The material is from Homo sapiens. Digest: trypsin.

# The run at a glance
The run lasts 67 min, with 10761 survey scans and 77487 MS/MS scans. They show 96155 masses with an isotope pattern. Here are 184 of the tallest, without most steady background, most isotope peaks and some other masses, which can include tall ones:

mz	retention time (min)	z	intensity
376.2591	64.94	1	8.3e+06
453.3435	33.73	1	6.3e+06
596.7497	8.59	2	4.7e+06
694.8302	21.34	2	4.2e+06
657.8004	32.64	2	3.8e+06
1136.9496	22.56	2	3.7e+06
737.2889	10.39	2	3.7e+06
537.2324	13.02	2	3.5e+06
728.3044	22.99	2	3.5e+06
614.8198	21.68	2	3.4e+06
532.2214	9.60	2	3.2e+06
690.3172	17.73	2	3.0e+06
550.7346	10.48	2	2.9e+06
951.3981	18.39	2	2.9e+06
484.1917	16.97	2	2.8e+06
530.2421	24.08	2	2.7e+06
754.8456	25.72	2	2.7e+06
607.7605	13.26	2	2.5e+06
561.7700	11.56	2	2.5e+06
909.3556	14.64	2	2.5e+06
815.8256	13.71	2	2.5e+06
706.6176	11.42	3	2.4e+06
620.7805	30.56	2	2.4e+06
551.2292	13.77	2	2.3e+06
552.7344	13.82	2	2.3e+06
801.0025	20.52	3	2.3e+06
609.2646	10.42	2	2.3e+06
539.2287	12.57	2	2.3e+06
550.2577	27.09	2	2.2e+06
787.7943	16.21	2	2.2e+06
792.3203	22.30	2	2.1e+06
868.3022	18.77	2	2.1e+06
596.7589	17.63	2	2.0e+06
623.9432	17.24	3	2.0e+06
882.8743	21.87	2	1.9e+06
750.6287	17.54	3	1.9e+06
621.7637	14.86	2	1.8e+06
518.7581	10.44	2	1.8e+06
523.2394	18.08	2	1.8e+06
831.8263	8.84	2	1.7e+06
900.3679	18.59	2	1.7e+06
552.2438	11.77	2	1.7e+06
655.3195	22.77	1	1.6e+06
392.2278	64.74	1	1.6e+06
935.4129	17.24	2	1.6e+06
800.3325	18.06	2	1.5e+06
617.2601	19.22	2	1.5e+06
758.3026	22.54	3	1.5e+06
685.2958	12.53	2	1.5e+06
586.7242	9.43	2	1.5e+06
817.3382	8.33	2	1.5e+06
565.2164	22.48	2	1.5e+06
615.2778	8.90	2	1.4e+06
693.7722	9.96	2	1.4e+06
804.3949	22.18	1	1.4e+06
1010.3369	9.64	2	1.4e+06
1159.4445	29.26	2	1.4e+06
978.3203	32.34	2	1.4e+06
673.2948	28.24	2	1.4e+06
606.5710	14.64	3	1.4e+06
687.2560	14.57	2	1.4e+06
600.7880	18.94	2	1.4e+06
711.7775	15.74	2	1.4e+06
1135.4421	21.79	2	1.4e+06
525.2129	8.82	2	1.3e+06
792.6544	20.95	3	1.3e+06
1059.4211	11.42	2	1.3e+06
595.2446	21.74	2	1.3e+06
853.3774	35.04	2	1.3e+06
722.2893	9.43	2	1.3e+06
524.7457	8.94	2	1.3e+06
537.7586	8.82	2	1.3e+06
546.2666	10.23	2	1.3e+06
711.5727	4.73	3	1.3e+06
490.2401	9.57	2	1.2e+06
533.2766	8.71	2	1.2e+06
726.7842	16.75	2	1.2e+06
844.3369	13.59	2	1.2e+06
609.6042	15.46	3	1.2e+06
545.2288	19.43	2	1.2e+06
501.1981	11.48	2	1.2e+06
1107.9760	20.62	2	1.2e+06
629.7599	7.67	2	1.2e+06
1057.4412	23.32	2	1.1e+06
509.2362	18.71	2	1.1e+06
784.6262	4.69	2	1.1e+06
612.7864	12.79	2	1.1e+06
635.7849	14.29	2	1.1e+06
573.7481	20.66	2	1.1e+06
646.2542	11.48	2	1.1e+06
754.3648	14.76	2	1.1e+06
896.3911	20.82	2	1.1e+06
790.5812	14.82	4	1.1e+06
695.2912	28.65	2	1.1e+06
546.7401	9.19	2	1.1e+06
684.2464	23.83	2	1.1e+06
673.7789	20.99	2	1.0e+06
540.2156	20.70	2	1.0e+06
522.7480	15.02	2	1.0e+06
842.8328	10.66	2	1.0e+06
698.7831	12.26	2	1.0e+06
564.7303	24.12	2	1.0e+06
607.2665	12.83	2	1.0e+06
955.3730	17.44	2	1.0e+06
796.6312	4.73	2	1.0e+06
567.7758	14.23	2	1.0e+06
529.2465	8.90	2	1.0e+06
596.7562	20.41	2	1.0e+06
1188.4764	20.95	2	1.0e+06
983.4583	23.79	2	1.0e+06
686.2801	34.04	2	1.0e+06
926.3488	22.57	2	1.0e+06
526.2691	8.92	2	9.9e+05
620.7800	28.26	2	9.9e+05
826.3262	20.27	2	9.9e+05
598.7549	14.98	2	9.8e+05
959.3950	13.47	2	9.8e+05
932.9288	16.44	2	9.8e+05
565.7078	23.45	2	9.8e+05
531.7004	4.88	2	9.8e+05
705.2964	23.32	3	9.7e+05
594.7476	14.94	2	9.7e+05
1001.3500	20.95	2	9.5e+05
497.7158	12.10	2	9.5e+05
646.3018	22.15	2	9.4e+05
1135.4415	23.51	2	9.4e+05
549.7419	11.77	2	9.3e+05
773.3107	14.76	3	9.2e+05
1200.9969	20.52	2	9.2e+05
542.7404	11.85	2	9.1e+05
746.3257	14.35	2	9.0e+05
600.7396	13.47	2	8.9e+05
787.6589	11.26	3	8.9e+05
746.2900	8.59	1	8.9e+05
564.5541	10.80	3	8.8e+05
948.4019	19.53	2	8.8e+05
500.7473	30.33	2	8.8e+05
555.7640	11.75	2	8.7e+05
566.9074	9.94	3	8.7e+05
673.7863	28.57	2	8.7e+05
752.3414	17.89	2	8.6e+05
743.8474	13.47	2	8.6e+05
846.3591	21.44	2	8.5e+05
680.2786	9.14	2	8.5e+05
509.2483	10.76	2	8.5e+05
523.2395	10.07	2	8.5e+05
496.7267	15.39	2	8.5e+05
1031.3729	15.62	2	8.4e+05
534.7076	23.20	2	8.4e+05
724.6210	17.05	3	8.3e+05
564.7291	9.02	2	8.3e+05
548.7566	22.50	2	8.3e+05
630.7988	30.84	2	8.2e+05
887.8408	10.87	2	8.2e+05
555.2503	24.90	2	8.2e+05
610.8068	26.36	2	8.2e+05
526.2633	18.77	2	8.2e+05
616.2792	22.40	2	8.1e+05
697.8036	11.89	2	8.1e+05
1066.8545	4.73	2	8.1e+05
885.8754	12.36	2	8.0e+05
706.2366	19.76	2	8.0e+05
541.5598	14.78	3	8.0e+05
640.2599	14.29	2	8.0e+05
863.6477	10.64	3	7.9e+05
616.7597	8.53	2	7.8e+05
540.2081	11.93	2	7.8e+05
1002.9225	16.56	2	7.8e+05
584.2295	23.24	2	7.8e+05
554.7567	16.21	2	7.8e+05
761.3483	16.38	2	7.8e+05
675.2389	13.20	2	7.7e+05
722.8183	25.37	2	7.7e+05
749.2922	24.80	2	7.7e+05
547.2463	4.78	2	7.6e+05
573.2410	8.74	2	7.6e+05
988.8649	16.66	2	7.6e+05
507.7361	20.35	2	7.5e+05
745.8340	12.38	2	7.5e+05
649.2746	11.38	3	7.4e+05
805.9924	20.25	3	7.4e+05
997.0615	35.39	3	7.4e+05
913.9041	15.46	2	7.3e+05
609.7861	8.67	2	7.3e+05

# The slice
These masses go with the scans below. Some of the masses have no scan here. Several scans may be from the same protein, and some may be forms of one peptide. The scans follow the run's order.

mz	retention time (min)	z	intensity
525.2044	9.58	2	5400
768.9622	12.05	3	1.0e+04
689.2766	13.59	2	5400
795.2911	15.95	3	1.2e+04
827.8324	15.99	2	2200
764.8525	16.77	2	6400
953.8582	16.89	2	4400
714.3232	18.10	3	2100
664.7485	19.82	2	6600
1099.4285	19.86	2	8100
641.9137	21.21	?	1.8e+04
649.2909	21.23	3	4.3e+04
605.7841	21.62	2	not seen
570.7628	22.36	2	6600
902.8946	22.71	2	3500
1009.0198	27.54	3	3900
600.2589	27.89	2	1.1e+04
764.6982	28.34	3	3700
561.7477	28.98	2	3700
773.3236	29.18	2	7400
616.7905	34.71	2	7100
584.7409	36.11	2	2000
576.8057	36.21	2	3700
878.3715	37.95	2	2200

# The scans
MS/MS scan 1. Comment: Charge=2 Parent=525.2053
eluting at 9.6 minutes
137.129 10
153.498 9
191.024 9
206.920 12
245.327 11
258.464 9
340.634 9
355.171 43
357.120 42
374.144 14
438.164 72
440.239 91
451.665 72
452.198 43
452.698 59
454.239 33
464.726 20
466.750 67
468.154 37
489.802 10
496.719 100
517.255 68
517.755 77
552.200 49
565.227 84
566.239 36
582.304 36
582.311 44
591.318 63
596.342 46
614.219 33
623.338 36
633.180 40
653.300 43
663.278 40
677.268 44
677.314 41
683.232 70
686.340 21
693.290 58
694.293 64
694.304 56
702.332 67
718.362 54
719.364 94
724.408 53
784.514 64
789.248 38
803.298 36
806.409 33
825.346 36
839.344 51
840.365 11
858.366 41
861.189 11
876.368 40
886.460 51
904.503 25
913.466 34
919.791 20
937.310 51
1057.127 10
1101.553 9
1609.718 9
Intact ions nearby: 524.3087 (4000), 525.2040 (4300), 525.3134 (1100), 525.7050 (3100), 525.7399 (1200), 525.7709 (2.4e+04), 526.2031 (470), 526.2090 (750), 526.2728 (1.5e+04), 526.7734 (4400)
Sequences that fit:
  LY(+79.97)QEC(+57.02)EK (25%)
Fragment assignments:
  565.227 y4
  693.290 y5
  357.120 b2
  614.219 b4
  468.154 b3-17

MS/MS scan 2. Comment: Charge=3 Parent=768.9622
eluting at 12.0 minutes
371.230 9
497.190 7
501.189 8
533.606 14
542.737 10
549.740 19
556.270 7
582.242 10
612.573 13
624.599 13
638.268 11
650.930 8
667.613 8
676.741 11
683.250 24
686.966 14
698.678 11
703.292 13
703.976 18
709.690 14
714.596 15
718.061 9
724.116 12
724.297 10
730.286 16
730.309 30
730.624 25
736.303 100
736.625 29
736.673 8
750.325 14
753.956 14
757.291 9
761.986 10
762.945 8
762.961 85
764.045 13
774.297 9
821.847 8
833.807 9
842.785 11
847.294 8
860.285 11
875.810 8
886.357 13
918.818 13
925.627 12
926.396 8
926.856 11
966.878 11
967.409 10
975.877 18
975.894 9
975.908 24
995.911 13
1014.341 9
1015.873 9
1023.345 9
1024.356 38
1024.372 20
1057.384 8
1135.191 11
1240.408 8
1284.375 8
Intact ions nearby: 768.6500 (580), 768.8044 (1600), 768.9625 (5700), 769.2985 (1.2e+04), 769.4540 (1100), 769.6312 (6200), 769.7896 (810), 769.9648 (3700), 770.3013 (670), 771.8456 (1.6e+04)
Sequences that fit:
  EKPNSGGT(+79.97)KS(+79.97)DSAS(+79.97)DSQEIK (20%)
  EKPNSGGT(+79.97)KS(+79.97)DSASDS(+79.97)QEIK (15%)
  EKPNS(+79.97)GGTKS(+79.97)DSAS(+79.97)DSQEIK (10%)
  EKPNSGGTKS(+79.97)DS(+79.97)AS(+79.97)DSQEIK (5%)
These differ only in where the modification sits.
Fragment assignments under the best match:
  886.357 y7
  918.818 y16^2+
  1024.372 y18^2+
  683.250 y18^3+
  556.270 b5
  1023.345 b18^2+
  371.230 y3-18
  926.856 y17-98^2+
  582.242 b11-98^2+
  1014.341 b18-18^2+
  736.303 precursor-98^3+
  762.961 precursor-18^3+

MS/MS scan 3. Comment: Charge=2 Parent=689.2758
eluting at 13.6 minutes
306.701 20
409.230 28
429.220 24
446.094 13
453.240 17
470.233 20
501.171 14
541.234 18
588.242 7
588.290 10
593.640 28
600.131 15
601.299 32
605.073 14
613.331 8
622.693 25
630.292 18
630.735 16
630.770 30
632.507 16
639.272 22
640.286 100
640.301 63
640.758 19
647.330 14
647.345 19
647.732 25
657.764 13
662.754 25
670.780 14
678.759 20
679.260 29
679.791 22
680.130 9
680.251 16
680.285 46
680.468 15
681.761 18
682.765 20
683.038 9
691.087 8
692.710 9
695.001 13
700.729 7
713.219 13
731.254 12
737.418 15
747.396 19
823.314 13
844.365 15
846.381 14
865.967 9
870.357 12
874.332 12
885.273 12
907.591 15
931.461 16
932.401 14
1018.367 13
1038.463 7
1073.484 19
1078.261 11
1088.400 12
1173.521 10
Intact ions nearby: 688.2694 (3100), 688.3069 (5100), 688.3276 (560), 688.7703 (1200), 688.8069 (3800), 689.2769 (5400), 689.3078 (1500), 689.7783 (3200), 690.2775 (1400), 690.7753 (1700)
Sequences that fit:
  SDY(+79.97)DGIGSRGDR (90%)
Fragment assignments:
  647.330 y6
  588.242 y10^2+
  446.094 b3
  1088.400 b10
  630.292 y6-17
  600.131 b5-18
  713.219 b6-18
  640.286 precursor-98^2+

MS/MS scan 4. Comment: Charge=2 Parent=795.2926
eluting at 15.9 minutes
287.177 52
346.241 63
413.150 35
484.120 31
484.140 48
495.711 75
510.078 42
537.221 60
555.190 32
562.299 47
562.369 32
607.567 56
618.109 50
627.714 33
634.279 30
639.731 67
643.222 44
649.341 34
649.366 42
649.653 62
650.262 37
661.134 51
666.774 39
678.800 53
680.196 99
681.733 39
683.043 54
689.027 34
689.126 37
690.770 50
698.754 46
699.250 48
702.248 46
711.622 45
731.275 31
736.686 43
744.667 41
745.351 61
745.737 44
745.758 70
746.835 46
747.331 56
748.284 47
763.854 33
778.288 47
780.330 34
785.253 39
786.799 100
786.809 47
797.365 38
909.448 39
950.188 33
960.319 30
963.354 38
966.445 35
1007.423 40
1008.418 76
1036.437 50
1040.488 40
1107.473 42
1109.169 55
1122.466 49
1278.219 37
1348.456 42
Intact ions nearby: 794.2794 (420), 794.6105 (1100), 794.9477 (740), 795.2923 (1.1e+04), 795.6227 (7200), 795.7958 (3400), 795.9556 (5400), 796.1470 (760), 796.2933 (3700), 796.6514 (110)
Sequences that fit:
  (-17.03)-QEY(+79.97)VDY(+79.97)SESAKK (85%)
Fragment assignments:
  346.241 y3
  649.341 y6
  1007.423 y8
  484.120 b3
  731.275 y11-17^2+
  680.196 b5-18

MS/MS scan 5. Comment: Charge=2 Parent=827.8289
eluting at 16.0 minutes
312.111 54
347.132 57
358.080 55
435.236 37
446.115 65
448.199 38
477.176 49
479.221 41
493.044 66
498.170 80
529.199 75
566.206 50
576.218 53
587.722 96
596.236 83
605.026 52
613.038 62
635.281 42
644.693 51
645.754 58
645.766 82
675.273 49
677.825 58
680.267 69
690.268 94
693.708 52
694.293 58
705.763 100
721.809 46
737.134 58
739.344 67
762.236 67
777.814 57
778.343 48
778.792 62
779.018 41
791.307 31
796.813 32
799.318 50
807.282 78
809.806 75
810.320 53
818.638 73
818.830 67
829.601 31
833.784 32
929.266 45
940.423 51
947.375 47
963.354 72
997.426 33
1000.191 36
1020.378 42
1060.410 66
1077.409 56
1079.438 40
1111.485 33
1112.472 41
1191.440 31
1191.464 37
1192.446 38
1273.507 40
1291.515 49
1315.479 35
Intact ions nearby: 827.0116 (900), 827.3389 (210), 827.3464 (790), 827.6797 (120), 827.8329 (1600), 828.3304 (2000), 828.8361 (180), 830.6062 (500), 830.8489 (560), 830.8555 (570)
Sequences that fit:
  GGYSVNGGSGENTY(+79.97)GR (98%)
Fragment assignments:
  576.218 y4
  690.268 y5
  963.354 y8
  1020.378 y9
  1077.409 y10
  1191.440 y11
  596.236 y11^2+
  645.754 y12^2+
  799.318 y15^2+
  635.281 b7
  1079.438 b12
  587.722 y11-17^2+
  1273.507 y12-17
  680.267 y13-18^2+
  347.132 b4-18
  675.273 b8-17
  947.375 b11-18
  818.830 precursor-18^2+
  1192.446 y11 isotope

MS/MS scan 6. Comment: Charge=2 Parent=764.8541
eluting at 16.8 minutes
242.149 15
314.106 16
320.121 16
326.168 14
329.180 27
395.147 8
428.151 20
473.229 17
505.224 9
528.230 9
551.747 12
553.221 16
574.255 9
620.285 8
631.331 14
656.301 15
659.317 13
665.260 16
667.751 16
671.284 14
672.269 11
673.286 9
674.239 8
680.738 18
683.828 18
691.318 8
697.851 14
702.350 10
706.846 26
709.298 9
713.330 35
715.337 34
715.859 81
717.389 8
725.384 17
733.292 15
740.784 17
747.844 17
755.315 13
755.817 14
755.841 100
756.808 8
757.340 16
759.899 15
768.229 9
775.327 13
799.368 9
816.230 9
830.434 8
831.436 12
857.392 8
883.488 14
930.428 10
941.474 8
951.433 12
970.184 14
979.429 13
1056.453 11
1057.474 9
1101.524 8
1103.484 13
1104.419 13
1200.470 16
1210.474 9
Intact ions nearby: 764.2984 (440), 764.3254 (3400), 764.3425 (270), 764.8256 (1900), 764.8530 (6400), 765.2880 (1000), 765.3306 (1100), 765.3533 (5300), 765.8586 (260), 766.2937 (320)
Sequences that fit:
  ETIEQEKRSEIS(+79.97) (60%)
  ETIEQEKRS(+79.97)EIS (30%)
These differ only in where the modification sits.
Fragment assignments under the best match:
  428.151 y3
  671.284 y5
  799.368 y6
  1056.453 y8
  473.229 b4
  830.434 y7-98
  691.318 y11-18^2+
  326.168 b3-18
  715.859 precursor-98^2+
  755.841 precursor-18^2+

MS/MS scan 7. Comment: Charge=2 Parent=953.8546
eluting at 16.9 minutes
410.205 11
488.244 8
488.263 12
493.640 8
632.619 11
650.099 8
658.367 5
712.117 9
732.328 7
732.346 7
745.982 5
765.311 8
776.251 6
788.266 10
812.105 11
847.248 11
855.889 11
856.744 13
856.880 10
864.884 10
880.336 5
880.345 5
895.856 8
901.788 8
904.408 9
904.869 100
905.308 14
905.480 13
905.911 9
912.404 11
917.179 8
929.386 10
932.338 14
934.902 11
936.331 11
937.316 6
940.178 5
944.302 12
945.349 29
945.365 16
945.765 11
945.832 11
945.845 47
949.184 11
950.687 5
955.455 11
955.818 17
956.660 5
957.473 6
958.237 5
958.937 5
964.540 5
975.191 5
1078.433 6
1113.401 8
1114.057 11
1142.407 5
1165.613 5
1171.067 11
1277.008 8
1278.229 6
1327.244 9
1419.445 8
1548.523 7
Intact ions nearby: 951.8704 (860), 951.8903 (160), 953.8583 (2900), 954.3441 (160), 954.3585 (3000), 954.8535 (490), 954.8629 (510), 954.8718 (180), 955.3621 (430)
Sequences that fit:
  C(+57.02)PARLS(+79.97)DS(+79.97)ENEEPSR (85%)
Fragment assignments:
  488.244 y4
  1142.407 y9
  765.311 b6
  880.336 b7
  1419.445 b11
  1548.523 b12
  929.386 y8-98
  904.869 precursor-98^2+
  945.349 precursor-17^2+

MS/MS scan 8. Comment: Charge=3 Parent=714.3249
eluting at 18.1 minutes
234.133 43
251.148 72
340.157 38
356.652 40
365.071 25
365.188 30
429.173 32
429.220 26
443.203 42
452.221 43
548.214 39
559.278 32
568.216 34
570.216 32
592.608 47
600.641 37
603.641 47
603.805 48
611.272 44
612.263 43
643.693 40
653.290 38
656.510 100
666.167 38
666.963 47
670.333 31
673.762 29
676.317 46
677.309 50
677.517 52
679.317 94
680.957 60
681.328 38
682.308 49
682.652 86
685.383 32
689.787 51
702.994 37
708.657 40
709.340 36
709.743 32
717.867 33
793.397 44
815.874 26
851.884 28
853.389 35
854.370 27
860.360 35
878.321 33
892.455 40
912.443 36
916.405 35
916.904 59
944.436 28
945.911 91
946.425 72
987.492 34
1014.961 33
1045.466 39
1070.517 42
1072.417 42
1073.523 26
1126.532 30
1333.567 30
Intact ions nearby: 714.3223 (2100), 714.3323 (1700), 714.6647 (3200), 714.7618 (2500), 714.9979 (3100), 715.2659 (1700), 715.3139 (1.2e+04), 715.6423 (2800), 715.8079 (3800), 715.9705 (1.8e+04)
Sequences that fit:
  IHNAENIQPGEQKY(+79.97)EYK (85%)
Fragment assignments:
  611.272 y9^2+
  853.389 y13^2+
  945.911 y15^2+
  251.148 b2
  365.188 b3
  679.317 b6
  340.157 b6^2+
  851.884 b14^2+
  916.405 b15^2+
  452.221 b8-17^2+
  708.657 precursor-17^3+
  429.173 int(NAEN)
  916.904 b15^2+ isotope

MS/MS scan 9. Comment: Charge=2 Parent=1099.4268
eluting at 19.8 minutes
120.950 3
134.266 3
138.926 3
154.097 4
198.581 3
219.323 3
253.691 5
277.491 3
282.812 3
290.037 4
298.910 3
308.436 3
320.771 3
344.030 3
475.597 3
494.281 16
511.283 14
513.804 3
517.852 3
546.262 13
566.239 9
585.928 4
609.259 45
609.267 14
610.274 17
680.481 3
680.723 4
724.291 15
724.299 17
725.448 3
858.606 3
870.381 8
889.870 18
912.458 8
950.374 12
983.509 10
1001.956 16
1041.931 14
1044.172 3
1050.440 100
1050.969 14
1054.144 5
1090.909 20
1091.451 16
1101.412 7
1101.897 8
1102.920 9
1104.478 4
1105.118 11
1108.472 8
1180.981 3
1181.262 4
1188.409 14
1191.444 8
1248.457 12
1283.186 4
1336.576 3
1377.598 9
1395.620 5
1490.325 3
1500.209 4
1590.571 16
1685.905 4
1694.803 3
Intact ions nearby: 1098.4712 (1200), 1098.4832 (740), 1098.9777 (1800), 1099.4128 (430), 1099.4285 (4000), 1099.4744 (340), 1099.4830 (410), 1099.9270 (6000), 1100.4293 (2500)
Sequences that fit: no peptide assigned

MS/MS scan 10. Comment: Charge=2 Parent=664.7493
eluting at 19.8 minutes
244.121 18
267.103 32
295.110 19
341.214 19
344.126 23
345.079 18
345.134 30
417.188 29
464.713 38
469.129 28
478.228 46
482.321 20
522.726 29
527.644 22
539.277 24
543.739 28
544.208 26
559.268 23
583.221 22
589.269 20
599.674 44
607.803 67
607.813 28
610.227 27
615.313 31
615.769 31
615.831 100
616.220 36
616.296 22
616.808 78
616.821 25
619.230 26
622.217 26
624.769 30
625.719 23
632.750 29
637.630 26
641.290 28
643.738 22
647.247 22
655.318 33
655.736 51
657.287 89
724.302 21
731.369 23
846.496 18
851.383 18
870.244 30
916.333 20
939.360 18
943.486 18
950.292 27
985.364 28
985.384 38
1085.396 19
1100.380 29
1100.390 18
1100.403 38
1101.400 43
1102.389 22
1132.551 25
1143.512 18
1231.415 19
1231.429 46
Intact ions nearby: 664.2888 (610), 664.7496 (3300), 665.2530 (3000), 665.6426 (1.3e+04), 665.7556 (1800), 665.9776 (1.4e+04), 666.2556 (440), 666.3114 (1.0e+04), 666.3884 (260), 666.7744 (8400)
Sequences that fit:
  PMDTY(+79.97)YDSTR (50%)
  PMDT(+79.97)YYDSTR (5%)
These differ only in where the modification sits.
Fragment assignments under the best match:
  478.228 y4
  641.290 y5
  985.364 y7
  1100.390 y8
  1231.429 y9
  616.220 y9^2+
  344.126 b3
  655.736 precursor-18^2+

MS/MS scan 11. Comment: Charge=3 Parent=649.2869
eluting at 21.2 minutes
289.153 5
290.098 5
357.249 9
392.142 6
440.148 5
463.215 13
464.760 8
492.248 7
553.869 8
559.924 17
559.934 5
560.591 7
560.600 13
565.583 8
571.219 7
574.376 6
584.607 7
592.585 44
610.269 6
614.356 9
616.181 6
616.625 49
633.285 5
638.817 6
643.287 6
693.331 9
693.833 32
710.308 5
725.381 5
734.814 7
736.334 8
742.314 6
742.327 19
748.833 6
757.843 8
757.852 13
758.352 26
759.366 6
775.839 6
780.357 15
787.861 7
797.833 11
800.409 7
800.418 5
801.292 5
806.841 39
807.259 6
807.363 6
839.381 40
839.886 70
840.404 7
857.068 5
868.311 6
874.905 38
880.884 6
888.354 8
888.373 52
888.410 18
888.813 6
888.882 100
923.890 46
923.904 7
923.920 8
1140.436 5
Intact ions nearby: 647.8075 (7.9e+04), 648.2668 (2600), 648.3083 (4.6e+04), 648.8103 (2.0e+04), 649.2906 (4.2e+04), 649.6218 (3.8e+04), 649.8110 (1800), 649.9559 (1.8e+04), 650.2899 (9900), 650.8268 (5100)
Sequences that fit:
  VAYEGS(+79.97)DSEKGEGAEPLK (45%)
  VAYEGSDS(+79.97)EKGEGAEPLK (45%)
These differ only in where the modification sits.
Fragment assignments under the best match:
  357.249 y3
  614.356 y6
  800.418 y8
  464.760 y9^2+
  742.314 y14^2+
  806.841 y15^2+
  888.373 y16^2+
  592.585 y16^3+
  923.890 y17^2+
  463.215 b4
  725.381 y7-18
  693.331 y14-98^2+
  757.852 y15-98^2+
  797.833 y15-18^2+
  839.381 y16-98^2+
  874.905 y17-98^2+
  616.625 precursor-98^3+
  643.287 precursor-18^3+
  839.886 y16-98^2+ isotope
  888.882 y16^2+ isotope

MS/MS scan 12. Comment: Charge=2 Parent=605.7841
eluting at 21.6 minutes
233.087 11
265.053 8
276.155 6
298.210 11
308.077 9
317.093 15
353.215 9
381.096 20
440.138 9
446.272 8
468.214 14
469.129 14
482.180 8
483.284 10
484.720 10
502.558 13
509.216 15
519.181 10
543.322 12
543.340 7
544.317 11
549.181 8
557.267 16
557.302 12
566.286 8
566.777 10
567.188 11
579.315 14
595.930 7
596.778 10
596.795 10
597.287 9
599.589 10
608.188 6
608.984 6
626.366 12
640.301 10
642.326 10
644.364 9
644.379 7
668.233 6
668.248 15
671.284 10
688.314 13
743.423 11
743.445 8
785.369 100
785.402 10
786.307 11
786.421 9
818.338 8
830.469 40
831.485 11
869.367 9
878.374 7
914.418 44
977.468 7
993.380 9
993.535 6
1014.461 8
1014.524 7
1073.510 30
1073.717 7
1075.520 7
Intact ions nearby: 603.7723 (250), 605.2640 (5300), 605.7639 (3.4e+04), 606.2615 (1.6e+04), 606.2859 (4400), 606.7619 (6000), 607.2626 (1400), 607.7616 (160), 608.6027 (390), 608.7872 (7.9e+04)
Sequences that fit:
  HY(+79.97)SVTPLGTR (99%)
Fragment assignments:
  446.272 y4
  543.322 y5
  644.379 y6
  743.445 y7
  830.469 y8
  1073.510 y9
  381.096 b2
  567.188 b4
  668.248 b5
  878.374 b7
  626.366 y6-18
  549.181 b4-18
  440.138 a3
  596.778 precursor-18^2+

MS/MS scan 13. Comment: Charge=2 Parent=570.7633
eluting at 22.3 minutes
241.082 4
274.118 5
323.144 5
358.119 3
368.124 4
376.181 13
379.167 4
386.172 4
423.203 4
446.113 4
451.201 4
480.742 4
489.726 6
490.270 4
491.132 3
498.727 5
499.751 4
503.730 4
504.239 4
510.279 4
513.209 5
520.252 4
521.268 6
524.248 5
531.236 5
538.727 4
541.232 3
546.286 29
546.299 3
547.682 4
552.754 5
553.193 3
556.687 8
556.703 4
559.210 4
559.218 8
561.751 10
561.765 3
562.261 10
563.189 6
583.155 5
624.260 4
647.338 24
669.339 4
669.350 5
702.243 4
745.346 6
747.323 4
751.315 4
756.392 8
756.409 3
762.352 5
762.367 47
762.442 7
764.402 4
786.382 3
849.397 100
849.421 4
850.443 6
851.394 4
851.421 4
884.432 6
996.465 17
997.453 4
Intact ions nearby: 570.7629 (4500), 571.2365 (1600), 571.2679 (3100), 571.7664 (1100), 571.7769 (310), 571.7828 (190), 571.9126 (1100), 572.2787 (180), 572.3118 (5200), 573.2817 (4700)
Sequences that fit:
  GSFSDTGLGDGK (99%)
Fragment assignments:
  376.181 y4
  546.286 y6
  647.338 y7
  762.367 y8
  849.397 y9
  996.465 y10
  498.727 y10^2+
  379.167 b4
  745.346 y8-17
  489.726 y10-18^2+
  274.118 b3-18
  747.323 b8-18
  561.751 precursor-18^2+

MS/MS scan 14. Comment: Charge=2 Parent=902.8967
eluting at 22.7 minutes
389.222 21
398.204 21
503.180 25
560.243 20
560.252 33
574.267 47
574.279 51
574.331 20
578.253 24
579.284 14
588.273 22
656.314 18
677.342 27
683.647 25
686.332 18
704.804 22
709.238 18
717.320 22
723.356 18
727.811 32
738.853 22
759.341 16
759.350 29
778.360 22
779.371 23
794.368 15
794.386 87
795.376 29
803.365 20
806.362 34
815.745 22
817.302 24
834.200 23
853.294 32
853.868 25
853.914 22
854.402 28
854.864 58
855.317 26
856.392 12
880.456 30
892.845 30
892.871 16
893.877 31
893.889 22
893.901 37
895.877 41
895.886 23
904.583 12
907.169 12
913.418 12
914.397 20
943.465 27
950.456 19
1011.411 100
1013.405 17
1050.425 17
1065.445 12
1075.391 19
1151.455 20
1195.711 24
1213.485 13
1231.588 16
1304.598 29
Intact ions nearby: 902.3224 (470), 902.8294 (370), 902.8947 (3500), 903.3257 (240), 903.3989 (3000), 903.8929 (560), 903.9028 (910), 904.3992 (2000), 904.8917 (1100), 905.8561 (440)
Sequences that fit:
  QGPGGPTQAPPY(+79.97)PGMNR (90%)
Fragment assignments:
  574.279 y5
  817.302 y6
  1011.411 y8
  704.804 y12^2+
  723.356 b8
  794.386 b9
  578.253 b7-17
  1213.485 b12-18
  853.914 precursor-98^2+
  893.889 precursor-18^2+
  398.204 int(PTQA)

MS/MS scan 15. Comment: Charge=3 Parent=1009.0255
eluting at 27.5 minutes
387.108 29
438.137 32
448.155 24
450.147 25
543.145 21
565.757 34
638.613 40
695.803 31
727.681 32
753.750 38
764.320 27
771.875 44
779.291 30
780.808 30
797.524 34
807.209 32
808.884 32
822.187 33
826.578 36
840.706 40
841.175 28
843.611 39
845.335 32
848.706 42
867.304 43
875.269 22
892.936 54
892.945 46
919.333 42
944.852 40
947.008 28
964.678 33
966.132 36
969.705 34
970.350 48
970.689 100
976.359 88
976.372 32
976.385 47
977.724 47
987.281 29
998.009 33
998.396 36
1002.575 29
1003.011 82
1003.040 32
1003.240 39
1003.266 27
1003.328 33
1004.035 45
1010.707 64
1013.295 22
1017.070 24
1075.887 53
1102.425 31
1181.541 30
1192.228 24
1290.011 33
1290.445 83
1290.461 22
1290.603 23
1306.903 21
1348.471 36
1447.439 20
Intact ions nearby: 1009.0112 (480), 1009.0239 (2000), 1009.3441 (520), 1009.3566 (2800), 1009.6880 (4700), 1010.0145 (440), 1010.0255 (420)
Sequences that fit:
  EGM(+15.99)NPSY(+79.97)DEY(+79.97)ADSDEDQHDAYLER (20%)
  EGM(+15.99)NPSY(+79.97)DEYADSDEDQHDAY(+79.97)LER (20%)
  EGM(+15.99)NPSY(+79.97)DEYADS(+79.97)DEDQHDAYLER (10%)
These differ only in where the modification sits.
Fragment assignments under the best match:
  695.803 y11^2+
  1075.887 y17^2+
  448.155 b4
  875.269 b7
  944.852 y15-18^2+
  976.359 precursor-98^3+
  1003.011 precursor-18^3+
  1003.328 precursor-17^3+

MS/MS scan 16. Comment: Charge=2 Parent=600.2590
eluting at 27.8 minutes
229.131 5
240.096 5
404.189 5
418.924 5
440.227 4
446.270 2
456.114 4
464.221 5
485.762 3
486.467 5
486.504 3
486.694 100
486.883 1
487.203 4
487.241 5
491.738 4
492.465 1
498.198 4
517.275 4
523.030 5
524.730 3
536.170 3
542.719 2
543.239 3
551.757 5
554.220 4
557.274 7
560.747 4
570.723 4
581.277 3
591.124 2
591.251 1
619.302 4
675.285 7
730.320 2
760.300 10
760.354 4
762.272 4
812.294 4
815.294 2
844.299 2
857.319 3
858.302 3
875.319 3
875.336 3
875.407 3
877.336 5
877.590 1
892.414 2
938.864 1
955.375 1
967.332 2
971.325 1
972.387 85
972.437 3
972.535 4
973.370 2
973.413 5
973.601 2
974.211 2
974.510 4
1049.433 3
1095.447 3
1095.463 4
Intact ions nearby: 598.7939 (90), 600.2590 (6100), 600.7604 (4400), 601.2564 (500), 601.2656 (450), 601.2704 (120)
Sequences that fit:
  NIPDY(+79.97)LNDR (99%)
Fragment assignments:
  404.189 y3
  517.275 y4
  760.300 y5
  875.336 y6
  972.387 y7
  486.694 y7^2+
  543.239 y8^2+
  857.319 y6-18
  858.302 y6-17
  591.251 precursor-18^2+

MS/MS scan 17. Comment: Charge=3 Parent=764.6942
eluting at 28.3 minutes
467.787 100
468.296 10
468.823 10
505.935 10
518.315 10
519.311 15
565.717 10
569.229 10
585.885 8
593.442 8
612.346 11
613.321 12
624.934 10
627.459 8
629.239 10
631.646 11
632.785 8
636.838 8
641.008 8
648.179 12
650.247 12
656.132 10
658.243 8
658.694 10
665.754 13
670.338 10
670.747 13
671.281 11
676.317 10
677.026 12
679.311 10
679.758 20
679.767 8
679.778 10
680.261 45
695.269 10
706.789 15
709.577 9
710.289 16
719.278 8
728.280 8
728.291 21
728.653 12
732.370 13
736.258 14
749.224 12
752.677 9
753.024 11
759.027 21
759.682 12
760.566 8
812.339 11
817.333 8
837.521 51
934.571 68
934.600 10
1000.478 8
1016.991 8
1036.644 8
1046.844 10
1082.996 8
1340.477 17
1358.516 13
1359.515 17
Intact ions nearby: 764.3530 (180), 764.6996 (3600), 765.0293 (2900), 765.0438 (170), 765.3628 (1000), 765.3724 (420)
Sequences that fit:
  KRES(+79.97)ESESDETPPAAPQLIK (50%)
  KRESESES(+79.97)DETPPAAPQLIK (20%)
  KRESES(+79.97)ESDETPPAAPQLIK (15%)
These differ only in where the modification sits.
Fragment assignments under the best match:
  837.521 y8
  934.571 y9
  467.787 y9^2+
  518.315 y10^2+
  710.289 b5
  629.239 b10^2+
  1358.516 b11
  679.758 b11^2+
  728.291 b12^2+
  812.339 b14^2+
  670.747 b11-18^2+
  719.278 b12-18^2+
  759.027 precursor-17^3+
  1359.515 b11 isotope

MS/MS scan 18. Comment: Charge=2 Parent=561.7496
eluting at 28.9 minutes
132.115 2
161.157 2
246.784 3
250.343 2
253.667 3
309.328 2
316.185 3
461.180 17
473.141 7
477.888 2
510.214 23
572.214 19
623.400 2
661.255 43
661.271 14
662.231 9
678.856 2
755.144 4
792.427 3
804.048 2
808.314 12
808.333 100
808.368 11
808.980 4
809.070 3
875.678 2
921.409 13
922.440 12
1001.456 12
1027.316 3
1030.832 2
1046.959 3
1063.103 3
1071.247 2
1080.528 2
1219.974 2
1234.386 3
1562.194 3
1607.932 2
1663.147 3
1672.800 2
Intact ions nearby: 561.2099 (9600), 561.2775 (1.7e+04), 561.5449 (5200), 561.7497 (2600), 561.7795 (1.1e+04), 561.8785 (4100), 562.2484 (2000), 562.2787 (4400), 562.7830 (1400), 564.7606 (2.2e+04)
Sequences that fit:
  NSIFAEY(+79.97)AK (95%)
Fragment assignments:
  461.180 y3
  661.255 y5
  808.333 y6
  921.409 y7
  572.214 y4-18

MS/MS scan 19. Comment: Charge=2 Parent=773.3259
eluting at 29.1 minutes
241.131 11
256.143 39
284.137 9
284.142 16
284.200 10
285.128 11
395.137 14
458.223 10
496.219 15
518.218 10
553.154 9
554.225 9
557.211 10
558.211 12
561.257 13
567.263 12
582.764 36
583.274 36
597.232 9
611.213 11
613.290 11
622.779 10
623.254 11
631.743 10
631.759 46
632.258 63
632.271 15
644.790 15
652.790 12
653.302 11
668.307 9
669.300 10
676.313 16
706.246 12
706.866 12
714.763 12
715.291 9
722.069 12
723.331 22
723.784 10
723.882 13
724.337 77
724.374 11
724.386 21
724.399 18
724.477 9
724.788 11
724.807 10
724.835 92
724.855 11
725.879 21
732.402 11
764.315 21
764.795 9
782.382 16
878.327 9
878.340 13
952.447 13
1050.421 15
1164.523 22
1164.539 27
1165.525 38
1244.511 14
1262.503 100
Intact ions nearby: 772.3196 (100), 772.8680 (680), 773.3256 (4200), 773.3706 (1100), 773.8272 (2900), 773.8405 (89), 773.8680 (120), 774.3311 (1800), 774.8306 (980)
Sequences that fit:
  PWPDATYGTGSAS(+79.97)R (45%)
  PWPDATYGTGS(+79.97)ASR (40%)
  PWPDATYGT(+79.97)GSASR (10%)
These differ only in where the modification sits.
Fragment assignments under the best match:
  557.211 y5
  715.291 y7
  878.340 y8
  1050.421 y10
  1262.503 y12
  631.759 y12^2+
  724.788 y13^2+
  284.137 b2
  496.219 b4
  567.263 b5
  668.307 b6
  395.137 y3-18
  952.447 y10-98
  1164.523 y12-98
  1244.511 y12-18
  582.764 y12-98^2+
  623.254 y12-17^2+
  256.143 a2
  724.337 precursor-98^2+
  764.315 precursor-18^2+
  764.795 precursor-17^2+
  284.142 int(WP)
  632.258 y12^2+ isotope

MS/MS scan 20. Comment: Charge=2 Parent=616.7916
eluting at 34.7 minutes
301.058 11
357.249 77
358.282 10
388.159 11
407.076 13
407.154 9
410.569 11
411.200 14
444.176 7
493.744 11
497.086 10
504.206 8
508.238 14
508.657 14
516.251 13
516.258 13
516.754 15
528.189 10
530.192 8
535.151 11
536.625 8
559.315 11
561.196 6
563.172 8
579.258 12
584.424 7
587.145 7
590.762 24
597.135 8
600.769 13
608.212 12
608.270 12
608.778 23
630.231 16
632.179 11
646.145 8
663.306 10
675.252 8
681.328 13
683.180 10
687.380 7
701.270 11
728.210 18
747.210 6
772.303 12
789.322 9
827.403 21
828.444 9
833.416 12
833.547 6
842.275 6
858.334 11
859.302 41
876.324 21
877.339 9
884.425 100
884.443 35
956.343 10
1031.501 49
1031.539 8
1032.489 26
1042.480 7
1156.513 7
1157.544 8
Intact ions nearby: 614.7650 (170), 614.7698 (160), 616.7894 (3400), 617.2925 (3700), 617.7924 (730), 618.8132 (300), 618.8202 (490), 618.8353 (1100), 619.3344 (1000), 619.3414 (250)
Sequences that fit:
  SNFGY(+79.97)NIPLK (90%)
Fragment assignments:
  357.249 y3
  827.403 y6
  884.425 y7
  1031.501 y8
  516.251 y8^2+
  876.324 b7
  388.159 b4-18
  632.179 b5-17
  859.302 b7-17
  608.270 precursor-17^2+
  516.754 y8^2+ isotope

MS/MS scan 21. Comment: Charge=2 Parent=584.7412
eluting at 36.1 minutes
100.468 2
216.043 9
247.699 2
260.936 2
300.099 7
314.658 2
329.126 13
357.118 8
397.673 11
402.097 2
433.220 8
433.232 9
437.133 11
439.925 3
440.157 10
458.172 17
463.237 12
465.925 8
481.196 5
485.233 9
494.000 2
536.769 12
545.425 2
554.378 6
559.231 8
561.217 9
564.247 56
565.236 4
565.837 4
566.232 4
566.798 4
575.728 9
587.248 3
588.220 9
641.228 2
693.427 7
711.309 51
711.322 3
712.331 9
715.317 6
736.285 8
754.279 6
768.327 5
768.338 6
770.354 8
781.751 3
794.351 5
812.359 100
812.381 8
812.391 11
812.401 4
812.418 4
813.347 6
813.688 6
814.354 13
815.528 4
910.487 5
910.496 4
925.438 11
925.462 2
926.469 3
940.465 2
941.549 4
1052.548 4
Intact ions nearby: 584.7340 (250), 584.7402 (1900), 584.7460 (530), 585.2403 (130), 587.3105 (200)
Sequences that fit:
  Y(+79.97)LTFMEER (99%)
Fragment assignments:
  564.247 y4
  711.309 y5
  812.359 y6
  925.438 y7
  357.118 b2
  458.172 b3
  736.285 b5
  794.351 y6-18
  397.673 y6-18^2+
  440.157 b3-18
  216.043 a1
  329.126 a2
  575.728 precursor-18^2+

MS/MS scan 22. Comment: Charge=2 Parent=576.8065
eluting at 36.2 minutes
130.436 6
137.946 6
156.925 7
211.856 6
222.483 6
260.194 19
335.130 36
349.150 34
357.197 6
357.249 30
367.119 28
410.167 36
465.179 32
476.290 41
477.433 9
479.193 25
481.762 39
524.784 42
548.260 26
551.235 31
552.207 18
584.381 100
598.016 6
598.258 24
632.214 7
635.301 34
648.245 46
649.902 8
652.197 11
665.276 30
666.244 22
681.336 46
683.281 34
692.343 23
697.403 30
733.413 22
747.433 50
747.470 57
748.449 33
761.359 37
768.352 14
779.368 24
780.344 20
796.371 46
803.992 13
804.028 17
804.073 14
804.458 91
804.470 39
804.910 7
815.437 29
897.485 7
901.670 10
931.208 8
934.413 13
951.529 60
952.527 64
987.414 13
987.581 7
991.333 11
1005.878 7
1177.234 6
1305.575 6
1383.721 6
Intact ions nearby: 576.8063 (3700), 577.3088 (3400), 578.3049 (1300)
Compared with scan 20, the neutral mass is about 79.97 Da lighter. Shared peaks include that scan's y3. Shifted by that mass: scan 20's b7 to 796.371, y6 to 747.433, y7 to 804.458, y8 to 951.529.
Sequences that fit:
  SNFGYNIPLK (99%)
Fragment assignments:
  260.194 y2
  357.249 y3
  584.381 y5
  747.433 y6
  804.458 y7
  951.529 y8
  349.150 b3
  683.281 b6
  796.371 b7
  524.784 y9-17^2+
  551.235 b5-18
  552.207 b5-17
  665.276 b6-18
  666.244 b6-17
  952.527 y8 isotope

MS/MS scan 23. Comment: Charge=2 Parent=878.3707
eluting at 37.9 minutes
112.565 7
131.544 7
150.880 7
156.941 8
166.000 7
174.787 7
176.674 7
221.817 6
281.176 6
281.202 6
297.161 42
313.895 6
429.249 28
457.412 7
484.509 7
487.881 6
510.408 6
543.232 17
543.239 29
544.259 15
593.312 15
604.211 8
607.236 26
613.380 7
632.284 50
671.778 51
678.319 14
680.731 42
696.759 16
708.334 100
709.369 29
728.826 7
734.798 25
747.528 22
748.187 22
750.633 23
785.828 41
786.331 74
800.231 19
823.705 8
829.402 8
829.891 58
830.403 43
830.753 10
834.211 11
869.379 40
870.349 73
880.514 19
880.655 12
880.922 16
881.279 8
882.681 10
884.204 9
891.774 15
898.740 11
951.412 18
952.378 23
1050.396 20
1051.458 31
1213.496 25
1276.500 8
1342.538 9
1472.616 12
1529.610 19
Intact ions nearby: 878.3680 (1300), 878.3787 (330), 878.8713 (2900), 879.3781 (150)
Sequences that fit:
  NAVEEY(+79.97)VYDFRDR (60%)
  NAVEEYVY(+79.97)DFRDR (25%)
These differ only in where the modification sits.
Fragment assignments under the best match:
  593.312 y4
  708.334 y5
  1213.496 y8
  1342.538 y9
  671.778 y9^2+
  785.828 y11^2+
  543.239 b5
  786.331 y11^2+ isotope

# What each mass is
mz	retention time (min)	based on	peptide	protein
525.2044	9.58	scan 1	LY(+79.97)QEC(+57.02)EK (only a guess)	HSPA4L (or a close relative), if the peptide is right
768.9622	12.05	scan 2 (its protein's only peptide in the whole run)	EKPNSGGT(+79.97)KS(+79.97)DSAS(+79.97)DSQEIK (only a guess)	NMT2, if the peptide is right (rests on one peptide)
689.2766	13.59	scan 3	SDY(+79.97)DGIGSRGDR	DDX3X
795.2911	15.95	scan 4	(-17.03)-QEY(+79.97)VDY(+79.97)SESAKK	DKC1
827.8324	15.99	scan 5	GGYSVNGGSGENTY(+79.97)GR	SMG1 (or a close relative)
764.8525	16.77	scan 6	ETIEQEKRSEIS(+79.97) (site uncertain)	TMSB10
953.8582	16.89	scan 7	C(+57.02)PARLS(+79.97)DS(+79.97)ENEEPSR	RNF169
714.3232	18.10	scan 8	IHNAENIQPGEQKY(+79.97)EYK	EIF4G1
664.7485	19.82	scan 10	PMDTY(+79.97)YDSTR (uncertain)	DYNC2H1, if the peptide is right
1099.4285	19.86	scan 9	unknown	-
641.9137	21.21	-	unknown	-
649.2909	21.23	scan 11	VAYEGS(+79.97)DSEKGEGAEPLK (site uncertain)	NTHL1
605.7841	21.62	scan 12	HY(+79.97)SVTPLGTR	SMG1
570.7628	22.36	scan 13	GSFSDTGLGDGK	THRAP3
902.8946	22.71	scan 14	QGPGGPTQAPPY(+79.97)PGMNR	ARID1B
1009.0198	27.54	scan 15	EGM(+15.99)NPSY(+79.97)DEY(+79.97)ADSDEDQHDAYLER (only a guess)	SSRP1, if the peptide is right
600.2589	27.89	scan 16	NIPDY(+79.97)LNDR	MCM3AP
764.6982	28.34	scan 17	KRES(+79.97)ESESDETPPAAPQLIK (site uncertain)	DKC1
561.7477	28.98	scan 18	NSIFAEY(+79.97)AK	SLF1
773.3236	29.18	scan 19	PWPDATYGTGSAS(+79.97)R (site uncertain)	THRAP3
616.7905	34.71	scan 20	SNFGY(+79.97)NIPLK	PSMA3
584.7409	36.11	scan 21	Y(+79.97)LTFMEER	ARID1B
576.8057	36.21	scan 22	SNFGYNIPLK	PSMA3
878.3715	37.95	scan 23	NAVEEY(+79.97)VYDFRDR (site uncertain)	HSPA4L

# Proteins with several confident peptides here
- Scans 4 and 17: 2 peptides of H/ACA ribonucleoprotein complex subunit DKC1 (DKC1, O60832). These scans cover residues 414-425 and 448-467 of its 514 residues.
- Scans 5 and 12: 2 peptides of Serine/threonine-protein kinase SMG1 (SMG1, Q96Q15). These scans cover residues 86-101 and 2192-2201 of its 3661 residues. 1 of the peptides could also come from a close relative.
- Scans 13 and 19: 2 peptides of Thyroid hormone receptor-associated protein 3 (THRAP3, Q9Y2W1). These scans cover residues 222-235 and 376-387 of its 955 residues.
- Scans 14 and 21: 2 peptides of AT-rich interactive domain-containing protein 1B (ARID1B, Q8NFD5). These scans cover residues 1146-1153 and 1549-1565 of its 2319 residues.